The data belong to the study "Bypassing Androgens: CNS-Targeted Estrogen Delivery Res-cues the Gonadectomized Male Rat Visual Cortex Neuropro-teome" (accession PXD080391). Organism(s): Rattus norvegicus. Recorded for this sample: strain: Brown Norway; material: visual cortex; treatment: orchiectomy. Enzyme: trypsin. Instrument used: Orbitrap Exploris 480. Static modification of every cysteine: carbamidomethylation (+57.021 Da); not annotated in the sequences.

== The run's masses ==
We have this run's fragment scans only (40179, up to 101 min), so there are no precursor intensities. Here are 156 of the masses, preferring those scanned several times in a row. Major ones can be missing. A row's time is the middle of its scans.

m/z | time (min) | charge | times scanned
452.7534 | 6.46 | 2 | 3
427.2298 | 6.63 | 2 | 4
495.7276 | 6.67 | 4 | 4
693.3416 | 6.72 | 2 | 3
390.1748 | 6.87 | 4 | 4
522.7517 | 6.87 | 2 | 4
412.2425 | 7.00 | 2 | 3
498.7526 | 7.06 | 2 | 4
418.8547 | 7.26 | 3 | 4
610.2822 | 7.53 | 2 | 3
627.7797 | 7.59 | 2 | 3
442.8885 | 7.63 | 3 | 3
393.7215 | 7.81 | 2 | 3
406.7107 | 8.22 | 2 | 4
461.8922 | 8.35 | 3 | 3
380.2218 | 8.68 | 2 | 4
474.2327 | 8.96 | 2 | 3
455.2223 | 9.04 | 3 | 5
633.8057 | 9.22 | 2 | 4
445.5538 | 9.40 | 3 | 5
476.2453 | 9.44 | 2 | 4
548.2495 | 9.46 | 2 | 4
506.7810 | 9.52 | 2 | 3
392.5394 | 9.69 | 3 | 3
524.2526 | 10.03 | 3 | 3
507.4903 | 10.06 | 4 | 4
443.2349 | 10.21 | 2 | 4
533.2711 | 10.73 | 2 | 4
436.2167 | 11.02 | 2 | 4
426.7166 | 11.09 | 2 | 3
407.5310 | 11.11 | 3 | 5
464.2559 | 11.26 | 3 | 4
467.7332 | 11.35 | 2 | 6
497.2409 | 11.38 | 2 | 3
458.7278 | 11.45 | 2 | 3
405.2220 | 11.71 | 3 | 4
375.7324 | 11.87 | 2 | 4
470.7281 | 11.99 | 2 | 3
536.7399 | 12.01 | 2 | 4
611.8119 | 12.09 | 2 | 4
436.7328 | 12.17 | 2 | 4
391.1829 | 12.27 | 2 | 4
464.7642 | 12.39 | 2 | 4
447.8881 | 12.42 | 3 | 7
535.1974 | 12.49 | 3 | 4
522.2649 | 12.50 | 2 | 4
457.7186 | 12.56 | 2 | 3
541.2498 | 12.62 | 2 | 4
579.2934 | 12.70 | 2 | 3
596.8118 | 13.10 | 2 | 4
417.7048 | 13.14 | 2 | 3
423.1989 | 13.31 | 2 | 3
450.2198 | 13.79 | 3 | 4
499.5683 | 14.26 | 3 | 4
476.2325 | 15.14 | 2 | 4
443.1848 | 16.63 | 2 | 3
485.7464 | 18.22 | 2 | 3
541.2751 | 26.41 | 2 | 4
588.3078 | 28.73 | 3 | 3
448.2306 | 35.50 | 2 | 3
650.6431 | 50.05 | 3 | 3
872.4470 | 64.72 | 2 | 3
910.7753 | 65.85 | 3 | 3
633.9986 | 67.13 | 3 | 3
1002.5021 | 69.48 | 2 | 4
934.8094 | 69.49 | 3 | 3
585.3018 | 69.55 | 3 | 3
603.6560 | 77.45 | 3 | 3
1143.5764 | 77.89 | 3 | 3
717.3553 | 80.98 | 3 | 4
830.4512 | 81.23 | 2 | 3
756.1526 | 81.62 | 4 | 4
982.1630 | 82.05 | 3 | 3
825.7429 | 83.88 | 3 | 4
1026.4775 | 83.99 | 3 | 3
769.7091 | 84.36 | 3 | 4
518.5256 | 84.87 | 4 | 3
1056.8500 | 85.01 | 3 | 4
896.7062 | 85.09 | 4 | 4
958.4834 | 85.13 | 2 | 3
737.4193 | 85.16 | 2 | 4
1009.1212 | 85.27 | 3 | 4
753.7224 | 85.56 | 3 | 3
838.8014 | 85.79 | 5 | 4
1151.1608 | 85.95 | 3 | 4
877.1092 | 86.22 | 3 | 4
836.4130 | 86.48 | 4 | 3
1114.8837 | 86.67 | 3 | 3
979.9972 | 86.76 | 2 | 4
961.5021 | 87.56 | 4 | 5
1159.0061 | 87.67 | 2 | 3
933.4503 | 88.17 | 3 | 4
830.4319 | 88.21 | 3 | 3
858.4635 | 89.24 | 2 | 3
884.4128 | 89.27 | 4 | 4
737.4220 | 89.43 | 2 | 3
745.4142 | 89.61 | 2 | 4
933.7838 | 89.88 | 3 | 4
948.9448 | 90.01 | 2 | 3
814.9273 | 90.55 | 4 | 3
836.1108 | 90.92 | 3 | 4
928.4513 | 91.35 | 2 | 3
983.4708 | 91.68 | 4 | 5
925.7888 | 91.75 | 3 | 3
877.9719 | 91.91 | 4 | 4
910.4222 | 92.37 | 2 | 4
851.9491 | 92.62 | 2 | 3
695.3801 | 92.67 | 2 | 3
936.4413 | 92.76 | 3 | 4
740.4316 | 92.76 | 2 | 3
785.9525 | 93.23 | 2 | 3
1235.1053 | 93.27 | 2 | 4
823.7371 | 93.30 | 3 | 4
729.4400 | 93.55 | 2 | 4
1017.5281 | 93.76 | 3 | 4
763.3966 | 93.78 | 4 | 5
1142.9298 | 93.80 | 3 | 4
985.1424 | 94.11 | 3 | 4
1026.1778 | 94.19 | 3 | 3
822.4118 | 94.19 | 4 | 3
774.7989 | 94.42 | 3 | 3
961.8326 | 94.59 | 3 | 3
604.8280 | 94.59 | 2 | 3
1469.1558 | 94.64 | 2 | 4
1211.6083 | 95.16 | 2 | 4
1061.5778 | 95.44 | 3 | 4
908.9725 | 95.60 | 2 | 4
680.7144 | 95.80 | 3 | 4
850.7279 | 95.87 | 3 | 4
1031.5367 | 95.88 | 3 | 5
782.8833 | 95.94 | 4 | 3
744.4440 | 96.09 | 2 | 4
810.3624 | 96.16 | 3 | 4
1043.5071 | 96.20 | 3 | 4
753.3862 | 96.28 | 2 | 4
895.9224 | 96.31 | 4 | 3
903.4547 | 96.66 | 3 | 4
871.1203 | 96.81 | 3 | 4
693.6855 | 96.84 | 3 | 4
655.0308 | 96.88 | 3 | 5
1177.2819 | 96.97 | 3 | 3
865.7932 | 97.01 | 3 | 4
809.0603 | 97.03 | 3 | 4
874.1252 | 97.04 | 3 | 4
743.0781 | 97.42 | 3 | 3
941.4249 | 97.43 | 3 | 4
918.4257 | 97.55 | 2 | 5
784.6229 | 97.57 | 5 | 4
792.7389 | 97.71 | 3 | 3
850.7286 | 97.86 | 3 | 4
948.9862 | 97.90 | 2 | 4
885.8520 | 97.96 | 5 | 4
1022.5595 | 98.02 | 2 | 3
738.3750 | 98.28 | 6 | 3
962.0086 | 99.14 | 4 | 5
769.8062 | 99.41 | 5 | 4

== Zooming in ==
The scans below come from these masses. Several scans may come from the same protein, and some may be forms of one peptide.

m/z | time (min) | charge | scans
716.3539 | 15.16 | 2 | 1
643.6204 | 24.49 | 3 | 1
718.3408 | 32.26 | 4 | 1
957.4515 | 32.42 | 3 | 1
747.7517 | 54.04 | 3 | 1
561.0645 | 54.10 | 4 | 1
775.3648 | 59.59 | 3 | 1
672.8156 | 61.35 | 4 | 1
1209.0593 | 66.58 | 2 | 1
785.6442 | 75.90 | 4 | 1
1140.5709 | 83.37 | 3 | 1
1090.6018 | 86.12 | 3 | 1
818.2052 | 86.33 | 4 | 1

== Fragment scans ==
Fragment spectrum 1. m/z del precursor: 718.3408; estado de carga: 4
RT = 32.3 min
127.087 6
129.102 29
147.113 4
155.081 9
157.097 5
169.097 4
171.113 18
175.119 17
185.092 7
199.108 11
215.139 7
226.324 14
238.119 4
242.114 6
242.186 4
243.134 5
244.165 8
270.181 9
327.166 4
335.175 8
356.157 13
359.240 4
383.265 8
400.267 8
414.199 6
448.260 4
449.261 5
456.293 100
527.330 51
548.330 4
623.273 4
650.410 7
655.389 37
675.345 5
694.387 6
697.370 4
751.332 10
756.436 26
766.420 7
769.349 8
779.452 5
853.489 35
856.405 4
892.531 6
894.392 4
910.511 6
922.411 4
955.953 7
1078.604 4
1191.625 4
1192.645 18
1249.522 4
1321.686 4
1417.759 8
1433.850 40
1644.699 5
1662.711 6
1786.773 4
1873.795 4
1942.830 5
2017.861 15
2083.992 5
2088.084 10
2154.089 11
Assignment: GGGPSPTSGAPSPSHHSSSGGSSGPTQAPALR
Assignment confidence: 0.90
Ion assignments: 175.119 [y1] | 359.240 [y3] | 456.293 [y4] | 527.330 [y5] | 655.389 [y6] | 756.436 [y7] | 853.489 [y8] | 910.511 [y9] | 356.157 [b5] | 769.349 [b10] | 1786.773 [b21] | 1873.795 [b22] | 2017.861 [b24] | 2083.992 [y22-H2O] | 623.273 [b8-H2O] | 751.332 [b10-H2O] | 1942.830 [b23-H2O] | 127.087 [int GP-CO] | 155.081 [int GP] | 157.097 [int PS-CO] | 169.097 [int AP] | 171.113 [int PT-CO] | 185.092 [int PS] | 199.108 [int PT] | 242.114 [int GPS] | 327.166 [int PTQ] | 414.199 [int PTSGA]

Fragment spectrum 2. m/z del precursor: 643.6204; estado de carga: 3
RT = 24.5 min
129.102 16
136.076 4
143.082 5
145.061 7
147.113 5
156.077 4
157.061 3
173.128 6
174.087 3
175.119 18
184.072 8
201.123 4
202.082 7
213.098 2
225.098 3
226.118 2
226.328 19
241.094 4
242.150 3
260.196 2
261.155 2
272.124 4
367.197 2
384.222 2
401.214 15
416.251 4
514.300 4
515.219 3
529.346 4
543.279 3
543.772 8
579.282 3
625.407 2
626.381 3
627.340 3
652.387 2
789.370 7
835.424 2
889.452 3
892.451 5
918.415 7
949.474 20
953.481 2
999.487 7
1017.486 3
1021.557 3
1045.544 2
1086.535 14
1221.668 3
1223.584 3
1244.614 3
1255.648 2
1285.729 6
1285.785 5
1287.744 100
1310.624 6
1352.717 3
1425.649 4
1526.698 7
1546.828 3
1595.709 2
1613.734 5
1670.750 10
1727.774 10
Assignment: GGSGGSTDSHHGGASYIPER
Assignment confidence: 0.99
Ion assignments: 175.119 [y1] | 401.214 [y3] | 514.300 [y4] | 835.424 [y7] | 892.451 [y8] | 949.474 [y9] | 1086.535 [y10] | 543.772 [y10 2+] | 1223.584 [y11] | 1310.624 [y12] | 1425.649 [y13] | 1526.698 [y14] | 1613.734 [y15] | 1670.750 [y16] | 1727.774 [y17] | 202.082 [b3] | 1595.709 [y15-H2O] | 184.072 [b3-H2O] | 241.094 [b4-H2O] | 174.087 [a3] | 136.076 [immonium Y]

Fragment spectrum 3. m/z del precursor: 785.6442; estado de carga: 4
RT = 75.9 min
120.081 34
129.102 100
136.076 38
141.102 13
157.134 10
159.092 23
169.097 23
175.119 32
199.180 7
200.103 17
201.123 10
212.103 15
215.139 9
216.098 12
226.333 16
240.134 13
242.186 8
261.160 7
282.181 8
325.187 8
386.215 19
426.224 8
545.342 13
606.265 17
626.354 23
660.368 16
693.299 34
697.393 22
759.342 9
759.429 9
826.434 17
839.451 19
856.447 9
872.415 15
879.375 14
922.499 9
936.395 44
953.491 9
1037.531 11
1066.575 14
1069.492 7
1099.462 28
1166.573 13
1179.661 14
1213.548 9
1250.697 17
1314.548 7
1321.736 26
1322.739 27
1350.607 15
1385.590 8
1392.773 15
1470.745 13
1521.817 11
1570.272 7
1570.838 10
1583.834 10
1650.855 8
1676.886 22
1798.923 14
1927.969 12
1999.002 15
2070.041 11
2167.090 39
Assignment: AQFLDHEIDGSHLPALTKEDYVDLGVTR
Assignment confidence: 0.90
Ion assignments: 175.119 [y1] | 545.342 [y5] | 660.368 [y6] | 759.429 [y7] | 922.499 [y8] | 1037.531 [y9] | 1166.573 [y10] | 1676.886 [y15] | 1470.745 [y26 2+] | 200.103 [b2] | 1069.492 [b9] | 1213.548 [b11] | 1350.607 [b12] | 282.181 [int LPA] | 120.081 [immonium F] | 136.076 [immonium Y]
Probably co-isolated: LTESPCALVASQYGWSGNMER, 3+, precursor 786.03. Ions: 215.139 [b2] | 606.265 [y5] | 693.299 [y6] | 872.415 [b8] | 879.375 [y7] | 936.395 [y8] | 1099.462 [y9] | 1314.548 [y11] | 1385.590 [y12]

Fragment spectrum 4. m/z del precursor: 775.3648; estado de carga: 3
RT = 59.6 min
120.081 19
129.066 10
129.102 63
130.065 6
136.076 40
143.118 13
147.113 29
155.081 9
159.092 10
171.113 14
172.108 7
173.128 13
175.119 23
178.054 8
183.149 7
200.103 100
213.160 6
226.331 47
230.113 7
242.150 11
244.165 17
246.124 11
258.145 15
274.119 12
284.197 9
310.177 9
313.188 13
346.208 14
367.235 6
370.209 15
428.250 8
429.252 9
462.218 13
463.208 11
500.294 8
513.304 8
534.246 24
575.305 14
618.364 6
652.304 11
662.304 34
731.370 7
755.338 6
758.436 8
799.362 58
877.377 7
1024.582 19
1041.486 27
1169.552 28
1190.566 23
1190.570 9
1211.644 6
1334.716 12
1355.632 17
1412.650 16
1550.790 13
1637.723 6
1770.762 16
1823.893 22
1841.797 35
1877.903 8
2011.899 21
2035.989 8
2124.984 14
Assignment: AQLGIADENGWQEIHQACQR
Assignment confidence: 0.99
Ion assignments: 175.119 [y1] | 463.208 [y3] | 534.246 [y4] | 662.304 [y5] | 799.362 [y6] | 1041.486 [y8] | 1169.552 [y9] | 1355.632 [y10] | 1770.762 [y14] | 1841.797 [y15] | 2011.899 [y17] | 2124.984 [y18] | 200.103 [b2] | 313.188 [b3] | 370.209 [b4] | 1412.650 [b13] | 755.338 [y12-NH3 2+] | 1637.723 [y13-H2O] | 877.377 [y14-NH3 2+] | 172.108 [a2] | 143.118 [int LG-CO] | 171.113 [int LG] | 242.150 [int QL] | 284.197 [int LGI] | 159.092 [immonium W]

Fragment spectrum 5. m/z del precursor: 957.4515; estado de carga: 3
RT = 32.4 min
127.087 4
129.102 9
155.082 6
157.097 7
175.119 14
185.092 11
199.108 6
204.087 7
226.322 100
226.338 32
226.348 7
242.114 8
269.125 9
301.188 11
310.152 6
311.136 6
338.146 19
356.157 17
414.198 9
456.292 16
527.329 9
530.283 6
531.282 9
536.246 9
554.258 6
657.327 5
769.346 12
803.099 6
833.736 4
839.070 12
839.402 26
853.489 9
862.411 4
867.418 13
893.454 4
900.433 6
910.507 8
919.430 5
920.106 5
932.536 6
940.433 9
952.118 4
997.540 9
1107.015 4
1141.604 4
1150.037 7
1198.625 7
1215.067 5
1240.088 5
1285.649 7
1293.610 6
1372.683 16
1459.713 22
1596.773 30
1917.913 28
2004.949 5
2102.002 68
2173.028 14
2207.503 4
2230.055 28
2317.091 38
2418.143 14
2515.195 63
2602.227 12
The same neutral mass as scan 1, in a different charge state and at about the same time. Recurring here: scan 1's b5, b10, y1, y4, y5, y8 and y9.
Assignment: GGGPSPTSGAPSPSHHSSSGGSSGPTQAPALR
Assignment confidence: 0.99
Ion assignments: 175.119 [y1] | 456.292 [y4] | 527.329 [y5] | 853.489 [y8] | 910.507 [y9] | 997.540 [y10] | 1141.604 [y12] | 1198.625 [y13] | 1285.649 [y14] | 1372.683 [y15] | 1459.713 [y16] | 1596.773 [y17] | 867.418 [y18 2+] | 1917.913 [y20] | 2004.949 [y21] | 2102.002 [y22] | 2173.028 [y23] | 2230.055 [y24] | 2317.091 [y25] | 2418.143 [y26] | 2515.195 [y27] | 2602.227 [y28] | 900.433 [y29 3+] | 269.125 [b4] | 356.157 [b5] | 554.258 [b7] | 769.346 [b10] | 1107.015 [y24-NH3 2+] | 1150.037 [y25-H2O 2+] | 338.146 [b5-H2O] | 536.246 [b7-H2O] | 127.087 [int GP-CO] | 155.082 [int GP] | 157.097 [int PS-CO] | 185.092 [int PS] | 199.108 [int PT] | 242.114 [int GPS] | 414.198 [int PTSGA]

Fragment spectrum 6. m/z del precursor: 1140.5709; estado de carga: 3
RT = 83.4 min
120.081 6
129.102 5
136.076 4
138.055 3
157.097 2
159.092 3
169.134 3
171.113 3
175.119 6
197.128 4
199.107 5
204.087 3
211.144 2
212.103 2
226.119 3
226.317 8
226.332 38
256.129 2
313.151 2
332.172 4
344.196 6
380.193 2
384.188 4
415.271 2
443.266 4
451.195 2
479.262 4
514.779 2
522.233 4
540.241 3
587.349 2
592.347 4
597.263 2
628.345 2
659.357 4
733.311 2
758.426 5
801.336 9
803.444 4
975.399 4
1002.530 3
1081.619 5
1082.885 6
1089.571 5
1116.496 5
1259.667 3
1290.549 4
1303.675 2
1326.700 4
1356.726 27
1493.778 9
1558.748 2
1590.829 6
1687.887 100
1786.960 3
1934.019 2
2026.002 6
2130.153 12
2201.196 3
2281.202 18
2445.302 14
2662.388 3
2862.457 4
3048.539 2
Assignment: SSPTGGAGGSTDPFAPVFVPPHPGISGGLGGALSGASR
Assignment confidence: 0.90
Ion assignments: 175.119 [y1] | 1002.530 [y12] | 1089.571 [y13] | 1259.667 [y15] | 1356.726 [y16] | 1493.778 [y17] | 1590.829 [y18] | 1687.887 [y19] | 1786.960 [y20] | 1934.019 [y21] | 2130.153 [y23] | 2201.196 [y24] | 2445.302 [y26] | 2862.457 [y31] | 975.399 [b12] | 1290.549 [b15] | 540.241 [b7-H2O] | 597.263 [b8-H2O] | 169.134 [int PV-CO] | 171.113 [int GI] | 197.128 [int PV] | 199.107 [int PT] | 256.129 [int PTG] | 313.151 [int PTGG] | 332.172 [int PPH] | 344.196 [int PVF] | 384.188 [int PTGGA] | 443.266 [int PVFV] | 659.357 [int PFAPVF] | 120.081 [immonium F]

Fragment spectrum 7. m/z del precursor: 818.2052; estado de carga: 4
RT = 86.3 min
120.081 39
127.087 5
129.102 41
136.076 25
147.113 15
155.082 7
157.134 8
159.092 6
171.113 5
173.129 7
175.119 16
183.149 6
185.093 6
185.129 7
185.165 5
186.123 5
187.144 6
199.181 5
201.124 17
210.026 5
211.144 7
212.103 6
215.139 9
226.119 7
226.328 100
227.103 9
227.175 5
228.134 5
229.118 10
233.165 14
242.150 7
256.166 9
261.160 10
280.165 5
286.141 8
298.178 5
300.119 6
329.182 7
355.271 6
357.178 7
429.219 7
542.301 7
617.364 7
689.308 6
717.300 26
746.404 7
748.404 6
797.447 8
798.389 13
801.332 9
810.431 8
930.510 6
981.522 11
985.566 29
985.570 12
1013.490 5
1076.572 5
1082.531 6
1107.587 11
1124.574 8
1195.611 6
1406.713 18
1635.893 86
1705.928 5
Assignment: KLLPWEEGPGPPPPPLPGPLSQPQASALATVK
Assignment confidence: 0.60
Alternative assignments: none of these (0.40)
Ion assignments: 147.113 [y1] | 985.566 [y10] | 355.271 [b3] | 1107.587 [b10] | 748.404 [b14 2+] | 1705.928 [b16] | 930.510 [b18 2+] | 129.102 [y1-H2O] | 201.124 [y4-NH3 2+] | 159.092 [immonium W]

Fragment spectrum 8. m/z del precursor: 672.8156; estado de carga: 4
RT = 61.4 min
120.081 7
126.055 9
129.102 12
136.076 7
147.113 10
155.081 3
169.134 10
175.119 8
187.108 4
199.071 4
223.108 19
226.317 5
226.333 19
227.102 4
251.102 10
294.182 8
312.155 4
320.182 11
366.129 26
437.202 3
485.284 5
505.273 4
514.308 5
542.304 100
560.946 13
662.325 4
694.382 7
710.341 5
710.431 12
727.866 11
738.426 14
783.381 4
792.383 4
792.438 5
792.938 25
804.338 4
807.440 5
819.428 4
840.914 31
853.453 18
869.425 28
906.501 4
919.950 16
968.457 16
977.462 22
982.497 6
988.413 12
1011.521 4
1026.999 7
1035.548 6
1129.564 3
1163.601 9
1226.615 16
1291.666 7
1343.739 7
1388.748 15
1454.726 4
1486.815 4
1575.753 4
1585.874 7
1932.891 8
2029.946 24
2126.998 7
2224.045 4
Assignment: SYDVPPPPMEPDHPFYSNISKDR
Assignment confidence: 0.99
Ion assignments: 175.119 [y1] | 505.273 [y4] | 819.428 [y7] | 982.497 [y8] | 1129.564 [y9] | 1226.615 [y10] | 1575.753 [y13] | 1932.891 [y16] | 2029.946 [y17] | 2126.998 [y18] | 2224.045 [y19] | 251.102 [b2] | 366.129 [b3] | 223.108 [a2] | 312.155 [int DVP] | 120.081 [immonium F] | 136.076 [immonium Y]
Probably co-isolated: RLASGGPVDTGPEYQQEVDRELFK, 4+, precursor 673.59. Ions: 147.113 [y1] | 294.182 [y2] | 485.284 [b5] | 542.304 [b6] | 738.426 [b8] | 807.440 [y6] | 853.453 [b9] | 906.501 [y7] | 1011.521 [b11] | 1035.548 [y8] | 1163.601 [y9] | 1291.666 [y10] | 1454.726 [y11]

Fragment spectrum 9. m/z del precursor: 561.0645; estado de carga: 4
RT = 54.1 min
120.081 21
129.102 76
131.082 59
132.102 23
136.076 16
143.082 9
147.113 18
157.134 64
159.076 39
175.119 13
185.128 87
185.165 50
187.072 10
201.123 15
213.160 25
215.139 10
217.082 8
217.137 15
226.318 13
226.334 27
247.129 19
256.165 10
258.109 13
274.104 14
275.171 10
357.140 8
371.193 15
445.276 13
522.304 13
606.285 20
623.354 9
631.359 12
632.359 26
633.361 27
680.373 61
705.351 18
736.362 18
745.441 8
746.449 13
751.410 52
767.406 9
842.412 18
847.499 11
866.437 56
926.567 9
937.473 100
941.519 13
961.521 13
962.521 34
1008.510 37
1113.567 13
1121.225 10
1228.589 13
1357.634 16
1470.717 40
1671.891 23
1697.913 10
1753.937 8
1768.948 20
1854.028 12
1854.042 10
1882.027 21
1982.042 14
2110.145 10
Assignment: KGPASPTRPAAPRPSEAPLLDL
Assignment confidence: 0.60
Alternative assignments: none of these (0.40)
Ion assignments: 132.102 [y1] | 247.129 [y2] | 1671.891 [b17] | 1768.948 [b18] | 1882.027 [b19] | 941.519 [b19 2+] | 2110.145 [b21] | 1854.028 [a19]

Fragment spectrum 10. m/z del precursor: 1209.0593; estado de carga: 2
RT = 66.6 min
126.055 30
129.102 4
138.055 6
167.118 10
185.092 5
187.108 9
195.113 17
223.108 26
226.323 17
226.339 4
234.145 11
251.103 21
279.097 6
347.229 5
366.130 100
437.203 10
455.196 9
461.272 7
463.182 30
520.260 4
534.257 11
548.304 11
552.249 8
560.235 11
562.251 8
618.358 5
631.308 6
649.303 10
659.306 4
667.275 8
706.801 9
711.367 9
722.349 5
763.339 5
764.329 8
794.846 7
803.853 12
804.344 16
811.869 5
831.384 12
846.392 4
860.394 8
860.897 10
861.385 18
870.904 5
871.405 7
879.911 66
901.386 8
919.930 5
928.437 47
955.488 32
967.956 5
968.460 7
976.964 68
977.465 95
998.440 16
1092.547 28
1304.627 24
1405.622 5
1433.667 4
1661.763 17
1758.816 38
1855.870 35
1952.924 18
Relative to scan 8, the neutral mass is about 271.13 Da lighter. The peaks in common include scan 8's b2 and b3. Shifted by that mass: scan 8's y4 to 234.145 (y2 here), y7 to 548.304 (y5 here), y8 to 711.367 (y6 here), y10 to 955.488 (y8 here), y13 to 1304.627 (y11 here).
Assignment: SYDVPPPPMEPDHPFYSNISK
Assignment confidence: 0.99
Ion assignments: 234.145 [y2] | 347.229 [y3] | 461.272 [y4] | 548.304 [y5] | 711.367 [y6] | 955.488 [y8] | 1092.547 [y9] | 1304.627 [y11] | 1433.667 [y12] | 1661.763 [y14] | 831.384 [y14 2+] | 1758.816 [y15] | 879.911 [y15 2+] | 1855.870 [y16] | 928.437 [y16 2+] | 1952.924 [y17] | 976.964 [y17 2+] | 251.103 [b2] | 366.130 [b3] | 562.251 [b5] | 659.306 [b6] | 129.102 [y1-H2O] | 870.904 [y15-H2O 2+] | 871.405 [y15-NH3 2+] | 919.930 [y16-NH3 2+] | 967.956 [y17-H2O 2+] | 223.108 [a2] | 534.257 [a5] | 631.308 [a6] | 167.118 [int PP-CO] | 195.113 [int PP] | 279.097 [int YD] | 455.196 [int PPME] | 520.260 [int PPPPM] | 552.249 [int PPPME] | 649.303 [int PPPPME] | 667.275 [int PPMEPD] | 722.349 [int PFYSNI] | 968.460 [y17-H2O 2+ isotope] | 977.465 [y17 2+ isotope]

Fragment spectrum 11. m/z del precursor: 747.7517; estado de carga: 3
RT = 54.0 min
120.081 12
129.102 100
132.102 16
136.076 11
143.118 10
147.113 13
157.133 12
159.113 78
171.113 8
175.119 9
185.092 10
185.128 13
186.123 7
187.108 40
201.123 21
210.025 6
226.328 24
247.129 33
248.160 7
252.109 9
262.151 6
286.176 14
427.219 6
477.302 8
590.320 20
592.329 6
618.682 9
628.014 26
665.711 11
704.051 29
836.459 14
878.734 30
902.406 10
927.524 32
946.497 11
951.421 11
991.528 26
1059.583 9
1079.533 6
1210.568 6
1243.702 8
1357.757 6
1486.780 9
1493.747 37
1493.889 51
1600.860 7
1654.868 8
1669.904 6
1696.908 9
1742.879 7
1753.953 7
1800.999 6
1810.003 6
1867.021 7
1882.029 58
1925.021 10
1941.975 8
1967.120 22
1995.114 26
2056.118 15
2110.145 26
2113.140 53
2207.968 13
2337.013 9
Assignment: KGPASPTRPAAPRPSEAPLLDL
Assignment confidence: 0.90
Ion assignments: 132.102 [y1] | 247.129 [y2] | 1800.999 [y17] | 2056.118 [y20] | 2113.140 [y21] | 186.123 [b2] | 1600.860 [b16] | 1882.029 [b19] | 1995.114 [b20] | 2110.145 [b21] | 1654.868 [b17-NH3] | 1967.120 [a20]

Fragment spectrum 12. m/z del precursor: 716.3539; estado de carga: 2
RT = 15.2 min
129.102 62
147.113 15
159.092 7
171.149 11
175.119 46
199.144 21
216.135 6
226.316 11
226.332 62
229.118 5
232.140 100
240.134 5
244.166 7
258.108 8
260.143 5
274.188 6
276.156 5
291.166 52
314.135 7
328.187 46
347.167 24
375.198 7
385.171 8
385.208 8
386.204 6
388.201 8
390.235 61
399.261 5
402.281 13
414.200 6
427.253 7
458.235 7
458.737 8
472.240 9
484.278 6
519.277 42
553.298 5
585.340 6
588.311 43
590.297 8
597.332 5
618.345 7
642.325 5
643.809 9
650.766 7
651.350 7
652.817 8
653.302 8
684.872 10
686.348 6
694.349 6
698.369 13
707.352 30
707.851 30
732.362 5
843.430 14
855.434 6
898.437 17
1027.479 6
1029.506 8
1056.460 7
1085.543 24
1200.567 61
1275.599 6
Assignment: MKQEPVRTDDGR
Assignment confidence: 0.99
Ion assignments: 175.119 [y1] | 232.140 [y2] | 347.167 [y3] | 458.235 [y8 2+] | 260.143 [b2] | 388.201 [b3] | 1085.543 [b9] | 1200.567 [b10] | 898.437 [y8-NH3] | 1027.479 [y9-NH3] | 642.325 [y11-NH3 2+] | 707.352 [parent-H2O 2+] | 386.204 [int KQE] | 458.737 [y8 2+ isotope] | 707.851 [parent-H2O 2+ isotope]

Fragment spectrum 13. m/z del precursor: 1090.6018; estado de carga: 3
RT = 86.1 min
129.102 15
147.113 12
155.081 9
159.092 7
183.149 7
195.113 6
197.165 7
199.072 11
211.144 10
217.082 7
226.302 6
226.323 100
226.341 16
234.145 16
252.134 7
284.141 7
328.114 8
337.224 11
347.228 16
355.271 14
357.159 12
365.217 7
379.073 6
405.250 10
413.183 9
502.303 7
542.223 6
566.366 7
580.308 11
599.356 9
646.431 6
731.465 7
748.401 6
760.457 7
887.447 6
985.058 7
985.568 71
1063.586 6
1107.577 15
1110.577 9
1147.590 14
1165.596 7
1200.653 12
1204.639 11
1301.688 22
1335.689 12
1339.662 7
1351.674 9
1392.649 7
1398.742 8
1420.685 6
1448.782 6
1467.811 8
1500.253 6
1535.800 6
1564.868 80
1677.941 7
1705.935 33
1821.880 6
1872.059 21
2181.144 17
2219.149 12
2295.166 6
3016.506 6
Assignment: KLLPWEEGPGPPPPPLPGPLSQPQASALATVK
Assignment confidence: 0.90
Ion assignments: 147.113 [y1] | 347.228 [y3] | 760.457 [y8] | 985.568 [y10] | 1200.653 [y12] | 1467.811 [y15] | 1564.868 [y16] | 1677.941 [y17] | 1872.059 [y19] | 985.058 [y20 2+] | 355.271 [b3] | 1107.577 [b10] | 1204.639 [b11] | 1301.688 [b12] | 1398.742 [b13] | 748.401 [b14 2+] | 1705.935 [b16] | 129.102 [y1-H2O] | 155.081 [int GP] | 183.149 [int LP-CO] | 195.113 [int PP] | 211.144 [int LP] | 252.134 [int PGP] | 284.141 [int PW] | 365.217 [int PLPG] | 405.250 [int PPPL] | 413.183 [int PWE] | 502.303 [int PPPPL] | 542.223 [int PWEE] | 580.308 [int PGPLSQ] | 599.356 [int PPPPPL] | 159.092 [immonium W]

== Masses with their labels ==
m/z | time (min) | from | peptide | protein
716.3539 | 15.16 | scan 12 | MKQEPVRTDDGR | Rhob
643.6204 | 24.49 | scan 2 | GGSGGSTDSHHGGASYIPER | Shank1
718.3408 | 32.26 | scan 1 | GGGPSPTSGAPSPSHHSSSGGSSGPTQAPALR | Shank1
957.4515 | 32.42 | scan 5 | GGGPSPTSGAPSPSHHSSSGGSSGPTQAPALR | Shank1
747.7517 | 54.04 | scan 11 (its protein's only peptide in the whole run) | KGPASPTRPAAPRPSEAPLLDL | Dnm1 (rests on one peptide)
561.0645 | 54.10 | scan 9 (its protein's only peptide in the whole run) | KGPASPTRPAAPRPSEAPLLDL (uncertain) | Dnm1, if the peptide is right (rests on one peptide)
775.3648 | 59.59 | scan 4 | AQLGIADENGWQEIHQACQR | Shank1
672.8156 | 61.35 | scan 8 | SYDVPPPPMEPDHPFYSNISKDR | Pgam1
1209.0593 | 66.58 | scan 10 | SYDVPPPPMEPDHPFYSNISK | Pgam1
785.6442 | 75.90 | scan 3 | AQFLDHEIDGSHLPALTKEDYVDLGVTR | Shank1
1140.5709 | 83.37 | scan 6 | SSPTGGAGGSTDPFAPVFVPPHPGISGGLGGALSGASR | Shank1
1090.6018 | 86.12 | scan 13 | KLLPWEEGPGPPPPPLPGPLSQPQASALATVK | Shank1
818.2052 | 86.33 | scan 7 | KLLPWEEGPGPPPPPLPGPLSQPQASALATVK (uncertain) | Shank1, if the peptide is right

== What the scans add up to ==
- Scans 1, 2, 3, 4, 5, 6 and 13: 6 peptides of SH3 and multiple ankyrin repeat domains protein 1 (Shank1, Q9WV48). These scans cover residues 305-324, 1060-1091, 1842-1873, 1902-1921, 2043-2080 and 2123-2150 of its 2167 residues. Scan 7 may belong here too.
- Scans 8 and 10: 2 peptides of Phosphoglycerate mutase 1 (Pgam1, P25113). These scans cover residues 118-140 of its 254 residues.